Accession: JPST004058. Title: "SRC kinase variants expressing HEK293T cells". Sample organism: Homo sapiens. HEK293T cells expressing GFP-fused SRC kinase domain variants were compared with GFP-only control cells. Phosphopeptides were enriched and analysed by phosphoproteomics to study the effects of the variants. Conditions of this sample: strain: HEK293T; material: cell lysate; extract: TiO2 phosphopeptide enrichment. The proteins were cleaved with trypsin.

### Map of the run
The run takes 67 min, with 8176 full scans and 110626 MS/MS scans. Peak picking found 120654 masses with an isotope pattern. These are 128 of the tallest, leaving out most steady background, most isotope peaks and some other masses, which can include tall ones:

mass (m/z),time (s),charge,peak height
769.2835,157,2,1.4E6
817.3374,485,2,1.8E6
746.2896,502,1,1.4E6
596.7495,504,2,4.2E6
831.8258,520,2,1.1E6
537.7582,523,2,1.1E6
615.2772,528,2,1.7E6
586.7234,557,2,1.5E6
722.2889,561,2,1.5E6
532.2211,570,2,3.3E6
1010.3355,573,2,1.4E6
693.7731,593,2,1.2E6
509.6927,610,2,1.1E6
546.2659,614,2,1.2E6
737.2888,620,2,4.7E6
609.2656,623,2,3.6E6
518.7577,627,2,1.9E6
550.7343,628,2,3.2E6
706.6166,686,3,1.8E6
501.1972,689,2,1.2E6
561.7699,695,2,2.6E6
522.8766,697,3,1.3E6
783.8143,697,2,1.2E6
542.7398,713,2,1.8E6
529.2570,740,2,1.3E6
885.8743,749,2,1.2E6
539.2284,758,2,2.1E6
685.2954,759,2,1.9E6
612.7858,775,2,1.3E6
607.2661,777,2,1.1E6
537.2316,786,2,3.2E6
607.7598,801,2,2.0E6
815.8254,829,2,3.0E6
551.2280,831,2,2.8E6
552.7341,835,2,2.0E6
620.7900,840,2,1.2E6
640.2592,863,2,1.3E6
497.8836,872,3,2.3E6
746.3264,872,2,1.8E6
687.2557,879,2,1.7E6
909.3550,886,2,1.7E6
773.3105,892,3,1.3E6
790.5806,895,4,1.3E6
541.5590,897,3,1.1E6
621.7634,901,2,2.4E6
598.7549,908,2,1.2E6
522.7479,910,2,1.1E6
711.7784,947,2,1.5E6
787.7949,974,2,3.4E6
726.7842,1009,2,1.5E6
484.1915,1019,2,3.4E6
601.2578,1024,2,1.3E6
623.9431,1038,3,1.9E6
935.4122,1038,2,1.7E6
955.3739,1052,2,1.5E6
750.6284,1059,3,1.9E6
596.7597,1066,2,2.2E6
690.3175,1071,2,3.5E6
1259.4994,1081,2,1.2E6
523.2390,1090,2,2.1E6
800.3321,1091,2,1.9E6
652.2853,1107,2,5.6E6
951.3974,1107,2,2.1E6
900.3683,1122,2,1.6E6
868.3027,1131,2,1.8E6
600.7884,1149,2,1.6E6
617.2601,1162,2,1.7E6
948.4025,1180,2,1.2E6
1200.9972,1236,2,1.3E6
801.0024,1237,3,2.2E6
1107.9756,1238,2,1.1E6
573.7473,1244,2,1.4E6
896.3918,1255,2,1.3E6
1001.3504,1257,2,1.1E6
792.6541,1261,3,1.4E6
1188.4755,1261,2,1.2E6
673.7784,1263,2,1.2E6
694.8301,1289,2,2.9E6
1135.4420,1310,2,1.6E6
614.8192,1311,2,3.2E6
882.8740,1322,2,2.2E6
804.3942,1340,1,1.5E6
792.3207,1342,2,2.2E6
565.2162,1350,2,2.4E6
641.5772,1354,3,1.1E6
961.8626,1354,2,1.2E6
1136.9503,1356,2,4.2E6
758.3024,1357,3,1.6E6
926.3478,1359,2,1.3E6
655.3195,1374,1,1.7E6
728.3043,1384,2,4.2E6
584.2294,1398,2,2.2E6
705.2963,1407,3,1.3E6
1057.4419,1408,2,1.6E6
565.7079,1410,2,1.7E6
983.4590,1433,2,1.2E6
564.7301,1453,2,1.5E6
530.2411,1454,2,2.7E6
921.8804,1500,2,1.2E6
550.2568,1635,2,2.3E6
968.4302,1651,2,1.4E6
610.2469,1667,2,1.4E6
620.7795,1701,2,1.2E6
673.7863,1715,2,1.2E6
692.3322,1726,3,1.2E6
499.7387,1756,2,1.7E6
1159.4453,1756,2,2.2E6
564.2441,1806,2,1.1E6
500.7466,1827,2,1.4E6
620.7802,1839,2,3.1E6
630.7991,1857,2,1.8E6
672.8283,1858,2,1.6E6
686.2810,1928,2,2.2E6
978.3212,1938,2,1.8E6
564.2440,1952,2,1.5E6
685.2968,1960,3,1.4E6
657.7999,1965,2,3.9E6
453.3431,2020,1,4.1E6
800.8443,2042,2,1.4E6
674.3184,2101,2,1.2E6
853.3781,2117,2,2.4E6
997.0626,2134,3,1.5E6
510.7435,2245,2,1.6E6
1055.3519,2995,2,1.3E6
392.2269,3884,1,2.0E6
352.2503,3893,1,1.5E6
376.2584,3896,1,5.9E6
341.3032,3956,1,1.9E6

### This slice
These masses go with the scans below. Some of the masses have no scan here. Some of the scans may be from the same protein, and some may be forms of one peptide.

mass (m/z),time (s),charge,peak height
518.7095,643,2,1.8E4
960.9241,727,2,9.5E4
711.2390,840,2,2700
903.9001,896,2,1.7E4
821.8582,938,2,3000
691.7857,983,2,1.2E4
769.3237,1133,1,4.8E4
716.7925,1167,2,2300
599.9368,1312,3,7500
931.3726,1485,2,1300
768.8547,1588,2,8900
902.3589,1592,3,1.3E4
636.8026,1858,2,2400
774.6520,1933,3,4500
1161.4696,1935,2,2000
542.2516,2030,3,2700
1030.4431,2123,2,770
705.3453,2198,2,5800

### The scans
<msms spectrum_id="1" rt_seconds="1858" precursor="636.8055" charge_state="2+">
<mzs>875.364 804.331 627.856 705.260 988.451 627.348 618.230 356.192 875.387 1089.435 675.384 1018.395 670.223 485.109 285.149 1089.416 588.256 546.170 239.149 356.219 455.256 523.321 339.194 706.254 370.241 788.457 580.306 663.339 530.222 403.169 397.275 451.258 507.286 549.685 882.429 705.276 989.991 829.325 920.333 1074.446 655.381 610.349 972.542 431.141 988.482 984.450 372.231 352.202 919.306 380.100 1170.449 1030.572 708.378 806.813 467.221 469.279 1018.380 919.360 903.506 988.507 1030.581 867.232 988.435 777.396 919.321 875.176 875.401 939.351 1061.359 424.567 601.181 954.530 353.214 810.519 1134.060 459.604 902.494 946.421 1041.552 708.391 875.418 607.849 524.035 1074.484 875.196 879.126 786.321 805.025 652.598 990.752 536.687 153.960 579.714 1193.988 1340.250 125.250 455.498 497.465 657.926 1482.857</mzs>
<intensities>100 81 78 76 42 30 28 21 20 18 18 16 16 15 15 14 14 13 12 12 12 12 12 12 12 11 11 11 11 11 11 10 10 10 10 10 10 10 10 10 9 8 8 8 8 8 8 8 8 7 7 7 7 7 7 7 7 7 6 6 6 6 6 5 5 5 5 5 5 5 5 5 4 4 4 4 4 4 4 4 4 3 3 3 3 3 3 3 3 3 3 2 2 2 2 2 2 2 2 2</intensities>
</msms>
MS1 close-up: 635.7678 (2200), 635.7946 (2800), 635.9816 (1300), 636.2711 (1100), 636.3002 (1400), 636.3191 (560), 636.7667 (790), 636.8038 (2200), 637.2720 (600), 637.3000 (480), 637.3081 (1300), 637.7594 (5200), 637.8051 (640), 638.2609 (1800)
Rank 1: GGGIIAVSY[Phospho]EAR (strong, 90%)
Fragment annotation: 469.279 -> b6; 618.230 -> y4; 655.381 -> b8; 705.260 -> y5; 786.321 -> y6-H2O; 804.331 -> y6; 875.364 -> y7; 988.451 -> y8

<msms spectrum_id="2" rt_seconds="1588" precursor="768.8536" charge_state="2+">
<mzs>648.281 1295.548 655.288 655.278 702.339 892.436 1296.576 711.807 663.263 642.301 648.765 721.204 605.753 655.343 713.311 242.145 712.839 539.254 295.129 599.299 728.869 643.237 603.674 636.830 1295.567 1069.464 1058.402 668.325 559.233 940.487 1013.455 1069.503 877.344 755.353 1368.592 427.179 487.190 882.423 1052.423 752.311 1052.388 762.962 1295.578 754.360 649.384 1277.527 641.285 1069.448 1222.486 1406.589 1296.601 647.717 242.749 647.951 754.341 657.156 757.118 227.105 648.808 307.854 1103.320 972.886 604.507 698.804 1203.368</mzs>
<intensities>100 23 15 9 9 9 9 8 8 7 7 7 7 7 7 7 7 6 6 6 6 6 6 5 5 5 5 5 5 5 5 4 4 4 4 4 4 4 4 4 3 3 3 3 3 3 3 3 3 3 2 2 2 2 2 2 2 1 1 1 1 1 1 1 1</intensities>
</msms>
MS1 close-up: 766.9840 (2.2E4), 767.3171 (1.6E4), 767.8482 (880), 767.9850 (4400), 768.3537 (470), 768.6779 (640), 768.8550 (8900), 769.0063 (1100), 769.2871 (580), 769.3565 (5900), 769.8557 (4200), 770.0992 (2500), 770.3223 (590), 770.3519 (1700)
Rank 1: LQPEEADVPAY[Phospho]PK (very strong, 99%)
Fragment annotation: 242.145 -> b2; 427.179 -> int PEEA; 487.190 -> y3; 648.281 -> y11(2+); 655.288 -> y5; 668.325 -> b6; 754.360 -> y6; 882.423 -> b8; 1052.423 -> y9-NH3; 1069.464 -> y9; 1277.527 -> y11-H2O; 1295.548 -> y11; 1406.589 -> y12-NH3

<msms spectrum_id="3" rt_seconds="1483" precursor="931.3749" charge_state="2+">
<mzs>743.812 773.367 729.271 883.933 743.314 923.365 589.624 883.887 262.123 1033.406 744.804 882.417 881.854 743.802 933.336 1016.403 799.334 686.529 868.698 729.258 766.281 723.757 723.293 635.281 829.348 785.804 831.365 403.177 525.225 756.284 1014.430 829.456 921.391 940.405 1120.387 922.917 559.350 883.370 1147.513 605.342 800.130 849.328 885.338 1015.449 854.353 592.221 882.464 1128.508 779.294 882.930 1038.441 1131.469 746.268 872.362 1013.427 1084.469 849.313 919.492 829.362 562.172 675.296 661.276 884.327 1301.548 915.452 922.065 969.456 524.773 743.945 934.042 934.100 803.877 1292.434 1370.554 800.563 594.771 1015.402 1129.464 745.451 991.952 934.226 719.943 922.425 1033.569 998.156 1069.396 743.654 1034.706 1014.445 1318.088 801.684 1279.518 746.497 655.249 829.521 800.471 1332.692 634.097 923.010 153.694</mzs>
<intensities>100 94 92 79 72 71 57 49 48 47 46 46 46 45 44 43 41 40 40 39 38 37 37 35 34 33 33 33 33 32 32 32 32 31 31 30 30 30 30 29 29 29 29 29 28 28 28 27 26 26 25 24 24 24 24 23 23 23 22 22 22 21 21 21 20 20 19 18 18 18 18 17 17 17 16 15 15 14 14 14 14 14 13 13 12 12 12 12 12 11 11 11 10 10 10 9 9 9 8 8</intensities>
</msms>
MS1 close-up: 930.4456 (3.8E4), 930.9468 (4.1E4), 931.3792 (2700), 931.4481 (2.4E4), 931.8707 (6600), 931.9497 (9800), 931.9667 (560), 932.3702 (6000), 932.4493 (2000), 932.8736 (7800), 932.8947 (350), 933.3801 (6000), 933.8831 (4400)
Rank 1: FNDPSGC[Carbamidomethyl]APSPGAY[Phospho]DVK (strong, 90%)
Fragment annotation: 262.123 -> b2; 743.314 -> y14(2+); 743.812 -> y14(2+) isotope; 829.348 -> y7; 849.313 -> b8; 849.328 -> y16-NH3(2+); 1013.427 -> y9; 1015.402 -> b10-H2O; 1033.406 -> b10; 1084.469 -> y10; 1301.548 -> y12; 1370.554 -> y13-H2O

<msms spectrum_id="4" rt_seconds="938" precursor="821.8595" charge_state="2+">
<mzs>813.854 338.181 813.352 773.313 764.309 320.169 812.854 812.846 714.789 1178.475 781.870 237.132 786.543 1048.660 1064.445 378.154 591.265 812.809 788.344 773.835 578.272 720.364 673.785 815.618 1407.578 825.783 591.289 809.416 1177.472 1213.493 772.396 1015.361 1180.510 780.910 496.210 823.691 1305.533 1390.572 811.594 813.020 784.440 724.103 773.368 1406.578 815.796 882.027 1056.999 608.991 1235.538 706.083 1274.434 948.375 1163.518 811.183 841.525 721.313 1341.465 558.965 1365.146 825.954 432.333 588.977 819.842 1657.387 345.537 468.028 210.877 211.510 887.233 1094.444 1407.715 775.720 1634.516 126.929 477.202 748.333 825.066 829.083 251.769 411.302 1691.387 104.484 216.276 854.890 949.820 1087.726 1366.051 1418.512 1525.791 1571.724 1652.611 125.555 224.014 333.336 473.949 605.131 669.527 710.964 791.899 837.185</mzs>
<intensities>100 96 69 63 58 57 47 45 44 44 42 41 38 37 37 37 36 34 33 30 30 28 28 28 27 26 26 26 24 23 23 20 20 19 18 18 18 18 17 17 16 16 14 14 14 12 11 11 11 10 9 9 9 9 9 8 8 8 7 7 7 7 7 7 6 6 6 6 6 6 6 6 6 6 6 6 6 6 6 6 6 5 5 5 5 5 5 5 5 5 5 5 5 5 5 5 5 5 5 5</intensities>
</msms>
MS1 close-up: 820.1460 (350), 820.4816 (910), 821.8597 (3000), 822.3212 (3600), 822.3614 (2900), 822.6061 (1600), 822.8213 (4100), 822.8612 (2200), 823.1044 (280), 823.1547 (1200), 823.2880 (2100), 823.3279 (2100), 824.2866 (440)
Rank 1: VHTQETLY[Phospho]QC[Carbamidomethyl]QR (very strong, 99%)
Fragment annotation: 237.132 -> b2; 320.169 -> b3-H2O; 338.181 -> b3; 591.265 -> y4; 809.416 -> b7; 812.854 -> precursor-H2O(2+); 813.352 -> precursor-NH3(2+); 813.854 -> precursor-NH3(2+) isotope; 1177.472 -> y8; 1180.510 -> b9; 1305.533 -> y9; 1406.578 -> y10

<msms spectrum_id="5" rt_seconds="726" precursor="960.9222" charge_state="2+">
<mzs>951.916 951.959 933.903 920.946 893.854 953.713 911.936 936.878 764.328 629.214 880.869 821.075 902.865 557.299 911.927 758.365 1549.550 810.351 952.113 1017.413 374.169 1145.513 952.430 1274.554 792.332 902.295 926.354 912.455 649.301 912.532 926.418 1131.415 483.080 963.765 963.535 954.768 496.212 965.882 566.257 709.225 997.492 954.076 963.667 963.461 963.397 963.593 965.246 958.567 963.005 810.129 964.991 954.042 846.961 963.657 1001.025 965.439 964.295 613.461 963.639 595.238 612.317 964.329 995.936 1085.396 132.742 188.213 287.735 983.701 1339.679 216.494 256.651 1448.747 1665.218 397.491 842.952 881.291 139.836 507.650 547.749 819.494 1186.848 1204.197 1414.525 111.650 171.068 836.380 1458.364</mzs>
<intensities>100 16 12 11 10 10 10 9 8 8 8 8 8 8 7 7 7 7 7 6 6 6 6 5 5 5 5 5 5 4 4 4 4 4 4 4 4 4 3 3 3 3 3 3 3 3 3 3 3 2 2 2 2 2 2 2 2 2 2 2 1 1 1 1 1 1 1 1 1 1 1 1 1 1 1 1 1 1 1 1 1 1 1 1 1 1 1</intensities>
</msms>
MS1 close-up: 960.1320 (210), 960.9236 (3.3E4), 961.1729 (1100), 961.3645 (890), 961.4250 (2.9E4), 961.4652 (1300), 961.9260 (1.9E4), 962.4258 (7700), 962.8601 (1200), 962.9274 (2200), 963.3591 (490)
Rank 1: no confident match

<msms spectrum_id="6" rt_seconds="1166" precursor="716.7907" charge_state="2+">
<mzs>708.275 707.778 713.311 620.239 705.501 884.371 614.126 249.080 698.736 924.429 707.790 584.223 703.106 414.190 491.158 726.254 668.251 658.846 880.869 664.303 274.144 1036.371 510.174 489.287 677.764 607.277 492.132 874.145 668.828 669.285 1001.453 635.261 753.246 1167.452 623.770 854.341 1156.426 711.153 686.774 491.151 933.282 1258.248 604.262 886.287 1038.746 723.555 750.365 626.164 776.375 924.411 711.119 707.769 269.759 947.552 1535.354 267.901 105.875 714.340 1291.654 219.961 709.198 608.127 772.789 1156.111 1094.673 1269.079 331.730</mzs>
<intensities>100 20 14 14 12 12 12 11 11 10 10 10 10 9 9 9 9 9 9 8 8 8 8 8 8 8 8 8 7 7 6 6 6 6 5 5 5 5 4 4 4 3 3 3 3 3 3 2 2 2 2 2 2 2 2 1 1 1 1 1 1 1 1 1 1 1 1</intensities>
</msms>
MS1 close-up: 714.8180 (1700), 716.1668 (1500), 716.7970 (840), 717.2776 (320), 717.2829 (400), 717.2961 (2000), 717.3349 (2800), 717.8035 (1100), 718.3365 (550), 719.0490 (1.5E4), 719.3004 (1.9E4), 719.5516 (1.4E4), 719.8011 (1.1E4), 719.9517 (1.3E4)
Rank 1: QHY[Phospho]PYGGPYDR (strong, 95%)
Fragment annotation: 414.190 -> y7(2+); 491.151 -> b3-H2O; 492.132 -> b3-NH3; 584.223 -> y9(2+); 607.277 -> y5; 664.303 -> y6; 707.778 -> precursor-H2O(2+); 708.275 -> precursor-NH3(2+); 924.429 -> y8; 1167.452 -> y9

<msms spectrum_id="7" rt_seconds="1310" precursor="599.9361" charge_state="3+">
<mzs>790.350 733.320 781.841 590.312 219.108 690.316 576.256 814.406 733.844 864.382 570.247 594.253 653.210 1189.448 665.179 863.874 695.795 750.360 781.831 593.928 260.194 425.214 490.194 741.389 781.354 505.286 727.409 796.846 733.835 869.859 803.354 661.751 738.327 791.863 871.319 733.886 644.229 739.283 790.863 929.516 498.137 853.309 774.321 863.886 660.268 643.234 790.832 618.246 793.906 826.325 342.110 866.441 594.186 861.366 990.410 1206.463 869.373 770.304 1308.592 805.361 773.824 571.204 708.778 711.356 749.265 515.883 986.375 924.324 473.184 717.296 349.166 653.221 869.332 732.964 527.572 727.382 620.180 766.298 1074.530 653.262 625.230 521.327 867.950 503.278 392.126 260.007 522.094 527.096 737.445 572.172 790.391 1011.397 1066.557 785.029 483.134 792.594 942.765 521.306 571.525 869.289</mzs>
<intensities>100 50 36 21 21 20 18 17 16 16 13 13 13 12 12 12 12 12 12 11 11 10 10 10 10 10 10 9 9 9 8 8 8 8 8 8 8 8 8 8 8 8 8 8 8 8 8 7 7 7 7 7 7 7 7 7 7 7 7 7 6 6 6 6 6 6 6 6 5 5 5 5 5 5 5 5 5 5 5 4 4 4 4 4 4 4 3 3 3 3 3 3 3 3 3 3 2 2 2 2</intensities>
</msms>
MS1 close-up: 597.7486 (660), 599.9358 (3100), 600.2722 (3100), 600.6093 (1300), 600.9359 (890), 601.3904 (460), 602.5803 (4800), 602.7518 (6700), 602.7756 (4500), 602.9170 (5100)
Rank 1: AFNSY[Phospho]AHLSHSQDIK (very strong, 99%)
Fragment annotation: 260.194 -> y2; 425.214 -> int LSHS; 503.278 -> y4; 576.256 -> y14(3+); 590.312 -> y5; 593.928 -> precursor-H2O(3+); 594.253 -> precursor-NH3(3+); 727.382 -> y6; 733.320 -> y12(2+); 781.354 -> y13-H2O(2+); 781.831 -> y13-NH3(2+); 790.350 -> y13(2+); 814.406 -> y7; 853.309 -> b7-H2O; 863.886 -> y14(2+); 864.382 -> y14(2+) isotope; 871.319 -> b7

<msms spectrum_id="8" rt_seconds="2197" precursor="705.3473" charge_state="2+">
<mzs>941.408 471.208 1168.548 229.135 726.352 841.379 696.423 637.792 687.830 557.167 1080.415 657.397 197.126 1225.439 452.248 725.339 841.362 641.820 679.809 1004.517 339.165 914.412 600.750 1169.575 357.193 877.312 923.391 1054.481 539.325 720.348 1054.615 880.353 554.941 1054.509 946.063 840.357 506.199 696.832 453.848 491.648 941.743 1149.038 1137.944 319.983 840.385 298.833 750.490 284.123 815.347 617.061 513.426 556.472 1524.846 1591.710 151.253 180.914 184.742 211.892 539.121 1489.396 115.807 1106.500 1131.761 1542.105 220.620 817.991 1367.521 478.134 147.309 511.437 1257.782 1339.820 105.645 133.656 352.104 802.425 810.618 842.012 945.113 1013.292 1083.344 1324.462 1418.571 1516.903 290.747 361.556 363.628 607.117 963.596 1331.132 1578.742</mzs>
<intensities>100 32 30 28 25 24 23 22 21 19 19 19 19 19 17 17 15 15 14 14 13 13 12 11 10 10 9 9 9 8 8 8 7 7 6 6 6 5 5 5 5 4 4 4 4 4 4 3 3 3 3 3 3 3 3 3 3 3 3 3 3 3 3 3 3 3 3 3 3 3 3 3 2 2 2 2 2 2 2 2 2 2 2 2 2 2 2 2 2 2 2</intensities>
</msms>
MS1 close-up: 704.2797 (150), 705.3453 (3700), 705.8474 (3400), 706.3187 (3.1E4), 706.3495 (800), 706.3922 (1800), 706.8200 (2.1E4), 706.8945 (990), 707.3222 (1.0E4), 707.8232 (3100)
Rank 1: QINLTDY[Phospho]PIPR (very strong, 99%)
Fragment annotation: 339.165 -> b3-NH3; 452.248 -> b4-NH3; 471.208 -> y7(2+); 557.167 -> int TDY[Phospho]P; 696.832 -> precursor-NH3(2+); 725.339 -> y5; 840.357 -> y6; 923.391 -> y7-H2O; 941.408 -> y7; 1054.509 -> y8; 1168.548 -> y9

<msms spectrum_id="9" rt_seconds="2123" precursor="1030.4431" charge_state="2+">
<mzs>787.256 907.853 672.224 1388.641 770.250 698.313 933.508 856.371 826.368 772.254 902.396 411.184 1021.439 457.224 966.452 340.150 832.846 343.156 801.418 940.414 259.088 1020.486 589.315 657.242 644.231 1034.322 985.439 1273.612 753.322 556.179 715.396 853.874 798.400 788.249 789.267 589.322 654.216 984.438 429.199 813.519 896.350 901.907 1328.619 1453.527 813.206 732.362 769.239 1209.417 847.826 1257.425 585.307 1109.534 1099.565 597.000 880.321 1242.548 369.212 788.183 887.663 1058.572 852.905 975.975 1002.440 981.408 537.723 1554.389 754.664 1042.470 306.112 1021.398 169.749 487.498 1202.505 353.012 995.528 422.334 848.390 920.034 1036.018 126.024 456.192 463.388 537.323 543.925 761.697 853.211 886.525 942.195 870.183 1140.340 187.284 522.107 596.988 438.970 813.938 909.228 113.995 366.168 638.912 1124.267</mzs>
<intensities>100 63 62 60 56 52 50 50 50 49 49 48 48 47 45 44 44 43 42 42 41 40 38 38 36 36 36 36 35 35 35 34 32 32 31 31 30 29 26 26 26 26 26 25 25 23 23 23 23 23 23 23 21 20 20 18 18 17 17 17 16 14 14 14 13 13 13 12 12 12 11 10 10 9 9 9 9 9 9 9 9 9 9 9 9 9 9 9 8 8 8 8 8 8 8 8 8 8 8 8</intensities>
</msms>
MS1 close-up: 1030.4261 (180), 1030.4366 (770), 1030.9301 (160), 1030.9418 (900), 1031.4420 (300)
Rank 1: EEVAY[Phospho]DPEDETILEEAK (strong, 90%)
Fragment annotation: 259.088 -> b2; 340.150 -> b3-H2O; 411.184 -> b4-H2O; 429.199 -> b4; 589.322 -> y5; 644.231 -> a5; 654.216 -> b5-H2O; 672.224 -> b5; 769.239 -> b6-H2O; 787.256 -> b6; 1021.439 -> precursor-H2O(2+); 1257.425 -> b10; 1273.612 -> y11; 1388.641 -> y12; 1453.527 -> b12-H2O

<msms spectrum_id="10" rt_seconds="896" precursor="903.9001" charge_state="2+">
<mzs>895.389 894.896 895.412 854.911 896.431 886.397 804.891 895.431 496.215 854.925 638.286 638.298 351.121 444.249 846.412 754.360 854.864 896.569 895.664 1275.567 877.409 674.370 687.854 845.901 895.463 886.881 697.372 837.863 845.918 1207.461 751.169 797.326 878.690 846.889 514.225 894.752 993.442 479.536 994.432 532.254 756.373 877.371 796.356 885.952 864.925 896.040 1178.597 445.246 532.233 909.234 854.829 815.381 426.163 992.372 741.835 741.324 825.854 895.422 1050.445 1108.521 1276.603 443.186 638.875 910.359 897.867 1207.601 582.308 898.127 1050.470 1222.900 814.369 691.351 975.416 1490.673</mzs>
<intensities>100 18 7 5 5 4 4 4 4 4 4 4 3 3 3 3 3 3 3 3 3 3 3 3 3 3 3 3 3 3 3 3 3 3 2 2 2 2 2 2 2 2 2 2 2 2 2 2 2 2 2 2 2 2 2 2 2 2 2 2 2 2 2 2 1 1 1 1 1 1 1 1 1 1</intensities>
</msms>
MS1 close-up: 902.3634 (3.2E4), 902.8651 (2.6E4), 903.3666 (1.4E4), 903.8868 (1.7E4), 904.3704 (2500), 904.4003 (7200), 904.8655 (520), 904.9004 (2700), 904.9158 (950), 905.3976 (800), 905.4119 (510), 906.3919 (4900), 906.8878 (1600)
Rank 1: QSTGSAPQGPAY[Phospho]HGVNR (strong, 90%)
Fragment annotation: 443.186 -> b5-H2O; 445.246 -> y4; 514.225 -> b6-H2O; 532.233 -> b6; 582.308 -> y5; 638.286 -> y11(2+); 796.356 -> y15(2+); 814.369 -> b9; 854.911 -> precursor-H3PO4(2+); 894.896 -> precursor-H2O(2+); 895.389 -> precursor-NH3(2+); 993.442 -> y8; 1050.445 -> y9; 1207.461 -> b12-H2O; 1275.567 -> y11; 1490.673 -> y14

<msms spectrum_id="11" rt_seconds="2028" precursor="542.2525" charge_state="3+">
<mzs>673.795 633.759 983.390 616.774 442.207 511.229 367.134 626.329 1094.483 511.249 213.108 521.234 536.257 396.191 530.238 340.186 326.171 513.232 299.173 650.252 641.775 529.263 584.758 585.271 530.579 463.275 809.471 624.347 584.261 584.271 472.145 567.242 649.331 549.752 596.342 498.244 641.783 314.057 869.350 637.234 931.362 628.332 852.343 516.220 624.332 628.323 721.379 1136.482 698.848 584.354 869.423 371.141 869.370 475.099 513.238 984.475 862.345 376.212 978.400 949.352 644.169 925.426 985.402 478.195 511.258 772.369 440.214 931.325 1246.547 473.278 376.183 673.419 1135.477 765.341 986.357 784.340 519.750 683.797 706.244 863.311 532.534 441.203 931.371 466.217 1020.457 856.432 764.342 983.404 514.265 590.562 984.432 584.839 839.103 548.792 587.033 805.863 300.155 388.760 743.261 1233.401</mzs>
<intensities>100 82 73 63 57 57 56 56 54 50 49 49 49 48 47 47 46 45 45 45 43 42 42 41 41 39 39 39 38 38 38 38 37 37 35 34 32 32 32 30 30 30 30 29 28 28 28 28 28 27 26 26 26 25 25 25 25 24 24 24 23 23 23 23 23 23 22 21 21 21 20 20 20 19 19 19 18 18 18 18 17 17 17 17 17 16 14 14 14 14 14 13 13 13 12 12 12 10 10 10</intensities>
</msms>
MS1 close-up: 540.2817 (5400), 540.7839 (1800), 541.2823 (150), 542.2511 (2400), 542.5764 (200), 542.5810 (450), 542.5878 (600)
Rank 1: QTLDALNY[Phospho]LHDNK (very strong, 99%)
Fragment annotation: 299.173 -> int ALN; 300.155 -> int LDA; 326.171 -> b3-NH3; 367.134 -> int HDN; 376.183 -> y3; 440.214 -> b4-H2O; 441.203 -> b4-NH3; 511.249 -> b5-H2O; 513.238 -> y4; 529.263 -> b5; 536.257 -> precursor-H2O(3+); 584.261 -> y9(2+); 584.758 -> y9(2+) isotope; 616.774 -> b10-NH3(2+); 624.332 -> b6-H2O; 626.329 -> y5; 641.775 -> y10(2+); 673.795 -> b11-H2O(2+); 852.343 -> y6-NH3; 869.350 -> y6; 983.404 -> y7; 1094.483 -> b9-H2O

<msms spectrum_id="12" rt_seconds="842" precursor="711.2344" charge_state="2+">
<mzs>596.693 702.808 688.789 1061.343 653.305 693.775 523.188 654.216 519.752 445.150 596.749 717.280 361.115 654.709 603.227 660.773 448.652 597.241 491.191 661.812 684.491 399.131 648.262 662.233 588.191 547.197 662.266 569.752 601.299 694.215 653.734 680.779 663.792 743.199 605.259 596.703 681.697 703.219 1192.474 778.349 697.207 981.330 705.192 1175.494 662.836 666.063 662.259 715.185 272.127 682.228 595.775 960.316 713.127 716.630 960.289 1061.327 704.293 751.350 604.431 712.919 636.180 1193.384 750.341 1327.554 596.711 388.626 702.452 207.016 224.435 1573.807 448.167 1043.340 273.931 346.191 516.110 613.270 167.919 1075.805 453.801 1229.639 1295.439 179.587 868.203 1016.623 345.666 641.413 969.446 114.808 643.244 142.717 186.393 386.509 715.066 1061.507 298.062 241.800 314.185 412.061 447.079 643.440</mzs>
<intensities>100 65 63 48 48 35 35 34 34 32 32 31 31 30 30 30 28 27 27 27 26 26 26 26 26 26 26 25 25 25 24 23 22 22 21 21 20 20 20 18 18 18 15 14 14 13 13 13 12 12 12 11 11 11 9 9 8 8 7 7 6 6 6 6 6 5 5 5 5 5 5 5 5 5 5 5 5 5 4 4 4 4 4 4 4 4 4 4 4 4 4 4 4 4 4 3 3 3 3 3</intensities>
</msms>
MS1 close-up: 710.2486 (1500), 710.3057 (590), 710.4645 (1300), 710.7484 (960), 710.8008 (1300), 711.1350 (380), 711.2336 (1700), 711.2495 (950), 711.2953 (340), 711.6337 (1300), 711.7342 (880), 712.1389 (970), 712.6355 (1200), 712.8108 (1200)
Rank 1: NDMTY[Phospho]NY[Phospho]ANR (very strong, 99%)
Fragment annotation: 361.115 -> b3; 588.191 -> y8-NH3(2+); 596.703 -> y8(2+); 603.227 -> y4; 654.216 -> y9(2+); 662.233 -> precursor-H3PO4(2+); 705.192 -> b5; 717.280 -> y5; 960.289 -> y6; 1043.340 -> y7-H2O; 1061.343 -> y7

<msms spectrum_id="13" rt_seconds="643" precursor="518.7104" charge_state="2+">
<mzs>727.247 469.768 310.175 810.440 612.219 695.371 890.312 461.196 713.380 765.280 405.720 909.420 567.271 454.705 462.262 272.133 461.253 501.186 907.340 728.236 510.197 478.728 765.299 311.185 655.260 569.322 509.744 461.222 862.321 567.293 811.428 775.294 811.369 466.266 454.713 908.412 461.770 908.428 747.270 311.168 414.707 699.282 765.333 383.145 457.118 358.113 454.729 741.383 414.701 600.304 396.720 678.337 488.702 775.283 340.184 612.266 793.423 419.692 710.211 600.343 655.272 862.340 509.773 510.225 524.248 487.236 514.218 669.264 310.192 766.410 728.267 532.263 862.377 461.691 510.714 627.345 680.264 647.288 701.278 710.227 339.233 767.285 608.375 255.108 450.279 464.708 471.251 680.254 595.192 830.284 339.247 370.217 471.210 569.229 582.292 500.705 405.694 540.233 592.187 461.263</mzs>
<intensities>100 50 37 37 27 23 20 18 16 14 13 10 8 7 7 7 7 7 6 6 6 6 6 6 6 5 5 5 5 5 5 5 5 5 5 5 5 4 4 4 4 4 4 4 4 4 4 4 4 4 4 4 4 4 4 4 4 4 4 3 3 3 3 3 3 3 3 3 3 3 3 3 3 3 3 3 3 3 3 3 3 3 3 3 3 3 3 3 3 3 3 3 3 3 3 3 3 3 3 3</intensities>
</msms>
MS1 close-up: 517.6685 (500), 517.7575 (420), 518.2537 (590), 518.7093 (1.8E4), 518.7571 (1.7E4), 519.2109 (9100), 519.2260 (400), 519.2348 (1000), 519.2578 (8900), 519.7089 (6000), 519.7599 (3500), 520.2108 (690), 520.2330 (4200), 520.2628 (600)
Rank 1: DRPY[Phospho]DYK (strong, 90%)
Fragment annotation: 255.108 -> b2-NH3; 272.133 -> b2; 310.175 -> y2; 383.145 -> y5(2+); 461.196 -> y6(2+); 510.197 -> precursor-NH3(2+); 595.192 -> b4-NH3; 612.219 -> b4; 710.211 -> b5-NH3; 727.247 -> b5; 747.270 -> y5-H2O; 765.280 -> y5; 890.312 -> b6

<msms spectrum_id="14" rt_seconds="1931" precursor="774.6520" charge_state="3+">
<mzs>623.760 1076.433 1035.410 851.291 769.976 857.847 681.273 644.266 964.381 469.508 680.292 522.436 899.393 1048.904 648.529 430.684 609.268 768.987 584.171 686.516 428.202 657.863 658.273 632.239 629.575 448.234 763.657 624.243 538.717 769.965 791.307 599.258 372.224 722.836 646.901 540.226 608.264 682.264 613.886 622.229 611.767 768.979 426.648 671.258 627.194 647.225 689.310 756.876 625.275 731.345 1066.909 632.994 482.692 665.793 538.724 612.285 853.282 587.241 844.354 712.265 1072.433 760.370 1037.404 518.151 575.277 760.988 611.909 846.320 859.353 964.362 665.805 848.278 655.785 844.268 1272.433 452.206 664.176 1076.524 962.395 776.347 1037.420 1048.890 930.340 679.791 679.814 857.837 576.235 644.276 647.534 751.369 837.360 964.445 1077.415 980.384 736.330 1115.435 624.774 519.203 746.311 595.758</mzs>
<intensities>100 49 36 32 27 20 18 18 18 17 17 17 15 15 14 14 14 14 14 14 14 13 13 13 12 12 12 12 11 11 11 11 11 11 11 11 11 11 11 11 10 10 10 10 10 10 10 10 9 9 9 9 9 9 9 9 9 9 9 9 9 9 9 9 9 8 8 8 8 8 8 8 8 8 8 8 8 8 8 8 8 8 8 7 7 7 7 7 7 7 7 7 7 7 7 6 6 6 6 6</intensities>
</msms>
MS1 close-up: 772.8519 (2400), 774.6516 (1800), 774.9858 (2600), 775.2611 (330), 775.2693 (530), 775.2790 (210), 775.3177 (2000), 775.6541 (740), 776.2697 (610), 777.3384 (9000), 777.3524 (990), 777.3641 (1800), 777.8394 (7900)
Rank 1: PKPEC[Carbamidomethyl]EGYDPNALY[Phospho]C[Carbamidomethyl]IC[Carbamidomethyl]R (very strong, 99%)
Fragment annotation: 448.234 -> y3; 482.692 -> y6(2+); 538.724 -> b9(2+); 587.241 -> b10(2+); 608.264 -> y4; 612.285 -> b5; 623.760 -> y9(2+); 644.266 -> b11(2+); 679.791 -> b12(2+); 681.273 -> y10(2+); 736.330 -> b13(2+); 768.979 -> precursor-NH3(3+); 791.307 -> y12(2+); 851.291 -> y5; 857.847 -> b14(2+); 964.381 -> y6; 1035.410 -> y7; 1048.904 -> y16(2+); 1076.433 -> b9

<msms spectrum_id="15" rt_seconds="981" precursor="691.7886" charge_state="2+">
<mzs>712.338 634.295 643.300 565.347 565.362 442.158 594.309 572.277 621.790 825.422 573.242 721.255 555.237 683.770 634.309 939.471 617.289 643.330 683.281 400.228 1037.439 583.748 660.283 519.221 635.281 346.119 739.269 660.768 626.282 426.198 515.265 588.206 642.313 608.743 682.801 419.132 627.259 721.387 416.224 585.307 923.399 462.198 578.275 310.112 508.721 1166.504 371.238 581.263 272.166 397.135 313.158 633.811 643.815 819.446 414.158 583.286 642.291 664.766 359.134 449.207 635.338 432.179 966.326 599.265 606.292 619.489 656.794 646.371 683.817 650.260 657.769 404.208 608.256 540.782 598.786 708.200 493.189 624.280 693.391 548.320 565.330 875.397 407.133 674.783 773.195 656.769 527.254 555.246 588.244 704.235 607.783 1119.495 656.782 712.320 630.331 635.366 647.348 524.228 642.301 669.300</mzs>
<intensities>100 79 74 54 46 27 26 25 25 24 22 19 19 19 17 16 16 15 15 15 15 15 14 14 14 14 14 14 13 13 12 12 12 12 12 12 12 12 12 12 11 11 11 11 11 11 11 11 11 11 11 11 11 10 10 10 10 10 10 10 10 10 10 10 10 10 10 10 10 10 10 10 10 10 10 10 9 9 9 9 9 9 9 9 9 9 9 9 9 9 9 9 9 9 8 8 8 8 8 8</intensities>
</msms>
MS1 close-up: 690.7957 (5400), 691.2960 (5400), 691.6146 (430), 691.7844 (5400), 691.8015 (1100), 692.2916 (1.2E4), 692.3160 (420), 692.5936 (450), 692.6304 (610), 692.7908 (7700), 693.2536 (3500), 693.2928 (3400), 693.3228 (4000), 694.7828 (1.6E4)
Rank 1: ESENLAS[Phospho]GDQPR (strong, 90%)
Fragment annotation: 346.119 -> b3; 400.228 -> y3; 442.158 -> b4-H2O; 462.198 -> y8(2+); 515.265 -> y4; 519.221 -> y9(2+); 555.237 -> b5-H2O; 555.246 -> y5-NH3; 572.277 -> y5; 573.242 -> b5; 578.275 -> y11-H3PO4(2+); 583.748 -> y10(2+); 626.282 -> b6-H2O; 627.259 -> y11(2+); 683.281 -> precursor-NH3(2+); 712.338 -> y7-H3PO4; 721.255 -> y6-H2O; 739.269 -> y6; 825.422 -> y8-H3PO4; 923.399 -> y8; 939.471 -> y9-H3PO4; 966.326 -> b9-NH3; 1037.439 -> y9; 1166.504 -> y10

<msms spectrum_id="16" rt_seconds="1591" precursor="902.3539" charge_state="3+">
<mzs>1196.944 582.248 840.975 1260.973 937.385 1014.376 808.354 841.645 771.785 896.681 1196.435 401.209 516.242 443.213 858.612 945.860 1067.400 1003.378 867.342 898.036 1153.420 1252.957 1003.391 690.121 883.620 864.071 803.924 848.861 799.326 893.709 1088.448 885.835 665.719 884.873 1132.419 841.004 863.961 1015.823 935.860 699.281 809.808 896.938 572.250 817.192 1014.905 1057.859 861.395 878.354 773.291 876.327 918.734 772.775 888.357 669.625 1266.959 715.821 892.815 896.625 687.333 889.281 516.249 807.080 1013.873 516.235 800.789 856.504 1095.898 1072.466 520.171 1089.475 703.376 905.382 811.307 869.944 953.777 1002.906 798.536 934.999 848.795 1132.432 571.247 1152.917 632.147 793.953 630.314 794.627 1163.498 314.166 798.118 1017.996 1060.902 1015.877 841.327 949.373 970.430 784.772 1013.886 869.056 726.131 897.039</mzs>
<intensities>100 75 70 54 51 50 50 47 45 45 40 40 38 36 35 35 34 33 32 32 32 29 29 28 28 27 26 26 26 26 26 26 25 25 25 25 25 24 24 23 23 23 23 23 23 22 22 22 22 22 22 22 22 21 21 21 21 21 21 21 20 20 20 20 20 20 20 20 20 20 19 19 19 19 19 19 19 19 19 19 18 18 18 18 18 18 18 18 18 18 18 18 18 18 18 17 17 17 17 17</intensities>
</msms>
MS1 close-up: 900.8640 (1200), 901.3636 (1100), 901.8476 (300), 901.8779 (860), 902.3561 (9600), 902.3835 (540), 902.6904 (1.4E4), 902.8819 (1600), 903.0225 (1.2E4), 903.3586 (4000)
Rank 1: ALEEEEDDRPY[Phospho]DPEEEYDPER (very strong, 99%)
Fragment annotation: 314.166 -> b3; 401.209 -> y3; 443.213 -> b4; 516.242 -> y4; 572.250 -> b5; 582.248 -> y9(2+); 771.785 -> b12(2+); 800.789 -> y12-H2O(2+); 808.354 -> y6; 809.808 -> y12(2+); 811.307 -> b13-H2O(2+); 840.975 -> y19(3+); 876.327 -> b14-NH3(2+); 896.681 -> precursor-NH3(3+); 937.385 -> y7; 949.373 -> b15(2+); 1013.873 -> b16(2+); 1067.400 -> y16(2+); 1152.917 -> b18(2+); 1153.420 -> b18(2+) isotope; 1163.498 -> y9; 1196.435 -> y18(2+); 1196.944 -> y18(2+) isotope; 1260.973 -> y19(2+)

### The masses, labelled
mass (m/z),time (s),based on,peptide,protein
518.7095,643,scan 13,DRPY[Phospho]DYK,SLK
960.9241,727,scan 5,not assigned,-
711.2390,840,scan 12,NDMTY[Phospho]NY[Phospho]ANR,ARID1A
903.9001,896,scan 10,QSTGSAPQGPAY[Phospho]HGVNR,ARID1A
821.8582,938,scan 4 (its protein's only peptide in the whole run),VHTQETLY[Phospho]QC[Carbamidomethyl]QR,ZNF473 (rests on one peptide)
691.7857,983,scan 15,ESENLAS[Phospho]GDQPR,TRMT1
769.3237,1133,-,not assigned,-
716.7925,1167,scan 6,QHY[Phospho]PYGGPYDR,ARID1A
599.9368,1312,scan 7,AFNSY[Phospho]AHLSHSQDIK,TCF20
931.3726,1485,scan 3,FNDPSGC[Carbamidomethyl]APSPGAY[Phospho]DVK,HMMR
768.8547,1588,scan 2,LQPEEADVPAY[Phospho]PK,DIDO1
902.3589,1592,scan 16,ALEEEEDDRPY[Phospho]DPEEEYDPER,DIDO1
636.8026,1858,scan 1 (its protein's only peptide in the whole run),GGGIIAVSY[Phospho]EAR,POLH (rests on one peptide)
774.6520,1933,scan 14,PKPEC[Carbamidomethyl]EGYDPNALY[Phospho]C[Carbamidomethyl]IC[Carbamidomethyl]R,DIDO1
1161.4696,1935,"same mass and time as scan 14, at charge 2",PKPEC[Carbamidomethyl]EGYDPNALY[Phospho]C[Carbamidomethyl]IC[Carbamidomethyl]R,DIDO1
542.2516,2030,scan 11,QTLDALNY[Phospho]LHDNK,SLK
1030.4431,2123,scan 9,EEVAY[Phospho]DPEDETILEEAK,DIDO1
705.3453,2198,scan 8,QINLTDY[Phospho]PIPR,TCF20

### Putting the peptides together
- Scans 2, 9, 14 and 16: 4 peptides of Death-inducer obliterator 1 (DIDO1, Q9BTC0). These scans cover residues 257-274, 1218-1230, 1375-1395 and 1422-1438 of its 2240 residues.
- Scans 6, 10 and 12: 3 peptides of AT-rich interactive domain-containing protein 1A (ARID1A, O14497). These scans cover residues 1277-1287 and 1502-1528 of its 2285 residues.
- Scans 7 and 8: 2 peptides of Transcription factor 20 (TCF20, Q9UGU0). These scans cover residues 833-843 and 1295-1309 of its 1960 residues.
- Scans 11 and 13: 2 peptides of STE20-like serine/threonine-protein kinase (SLK, Q9H2G2). These scans cover residues 138-150 and 209-215 of its 1235 residues.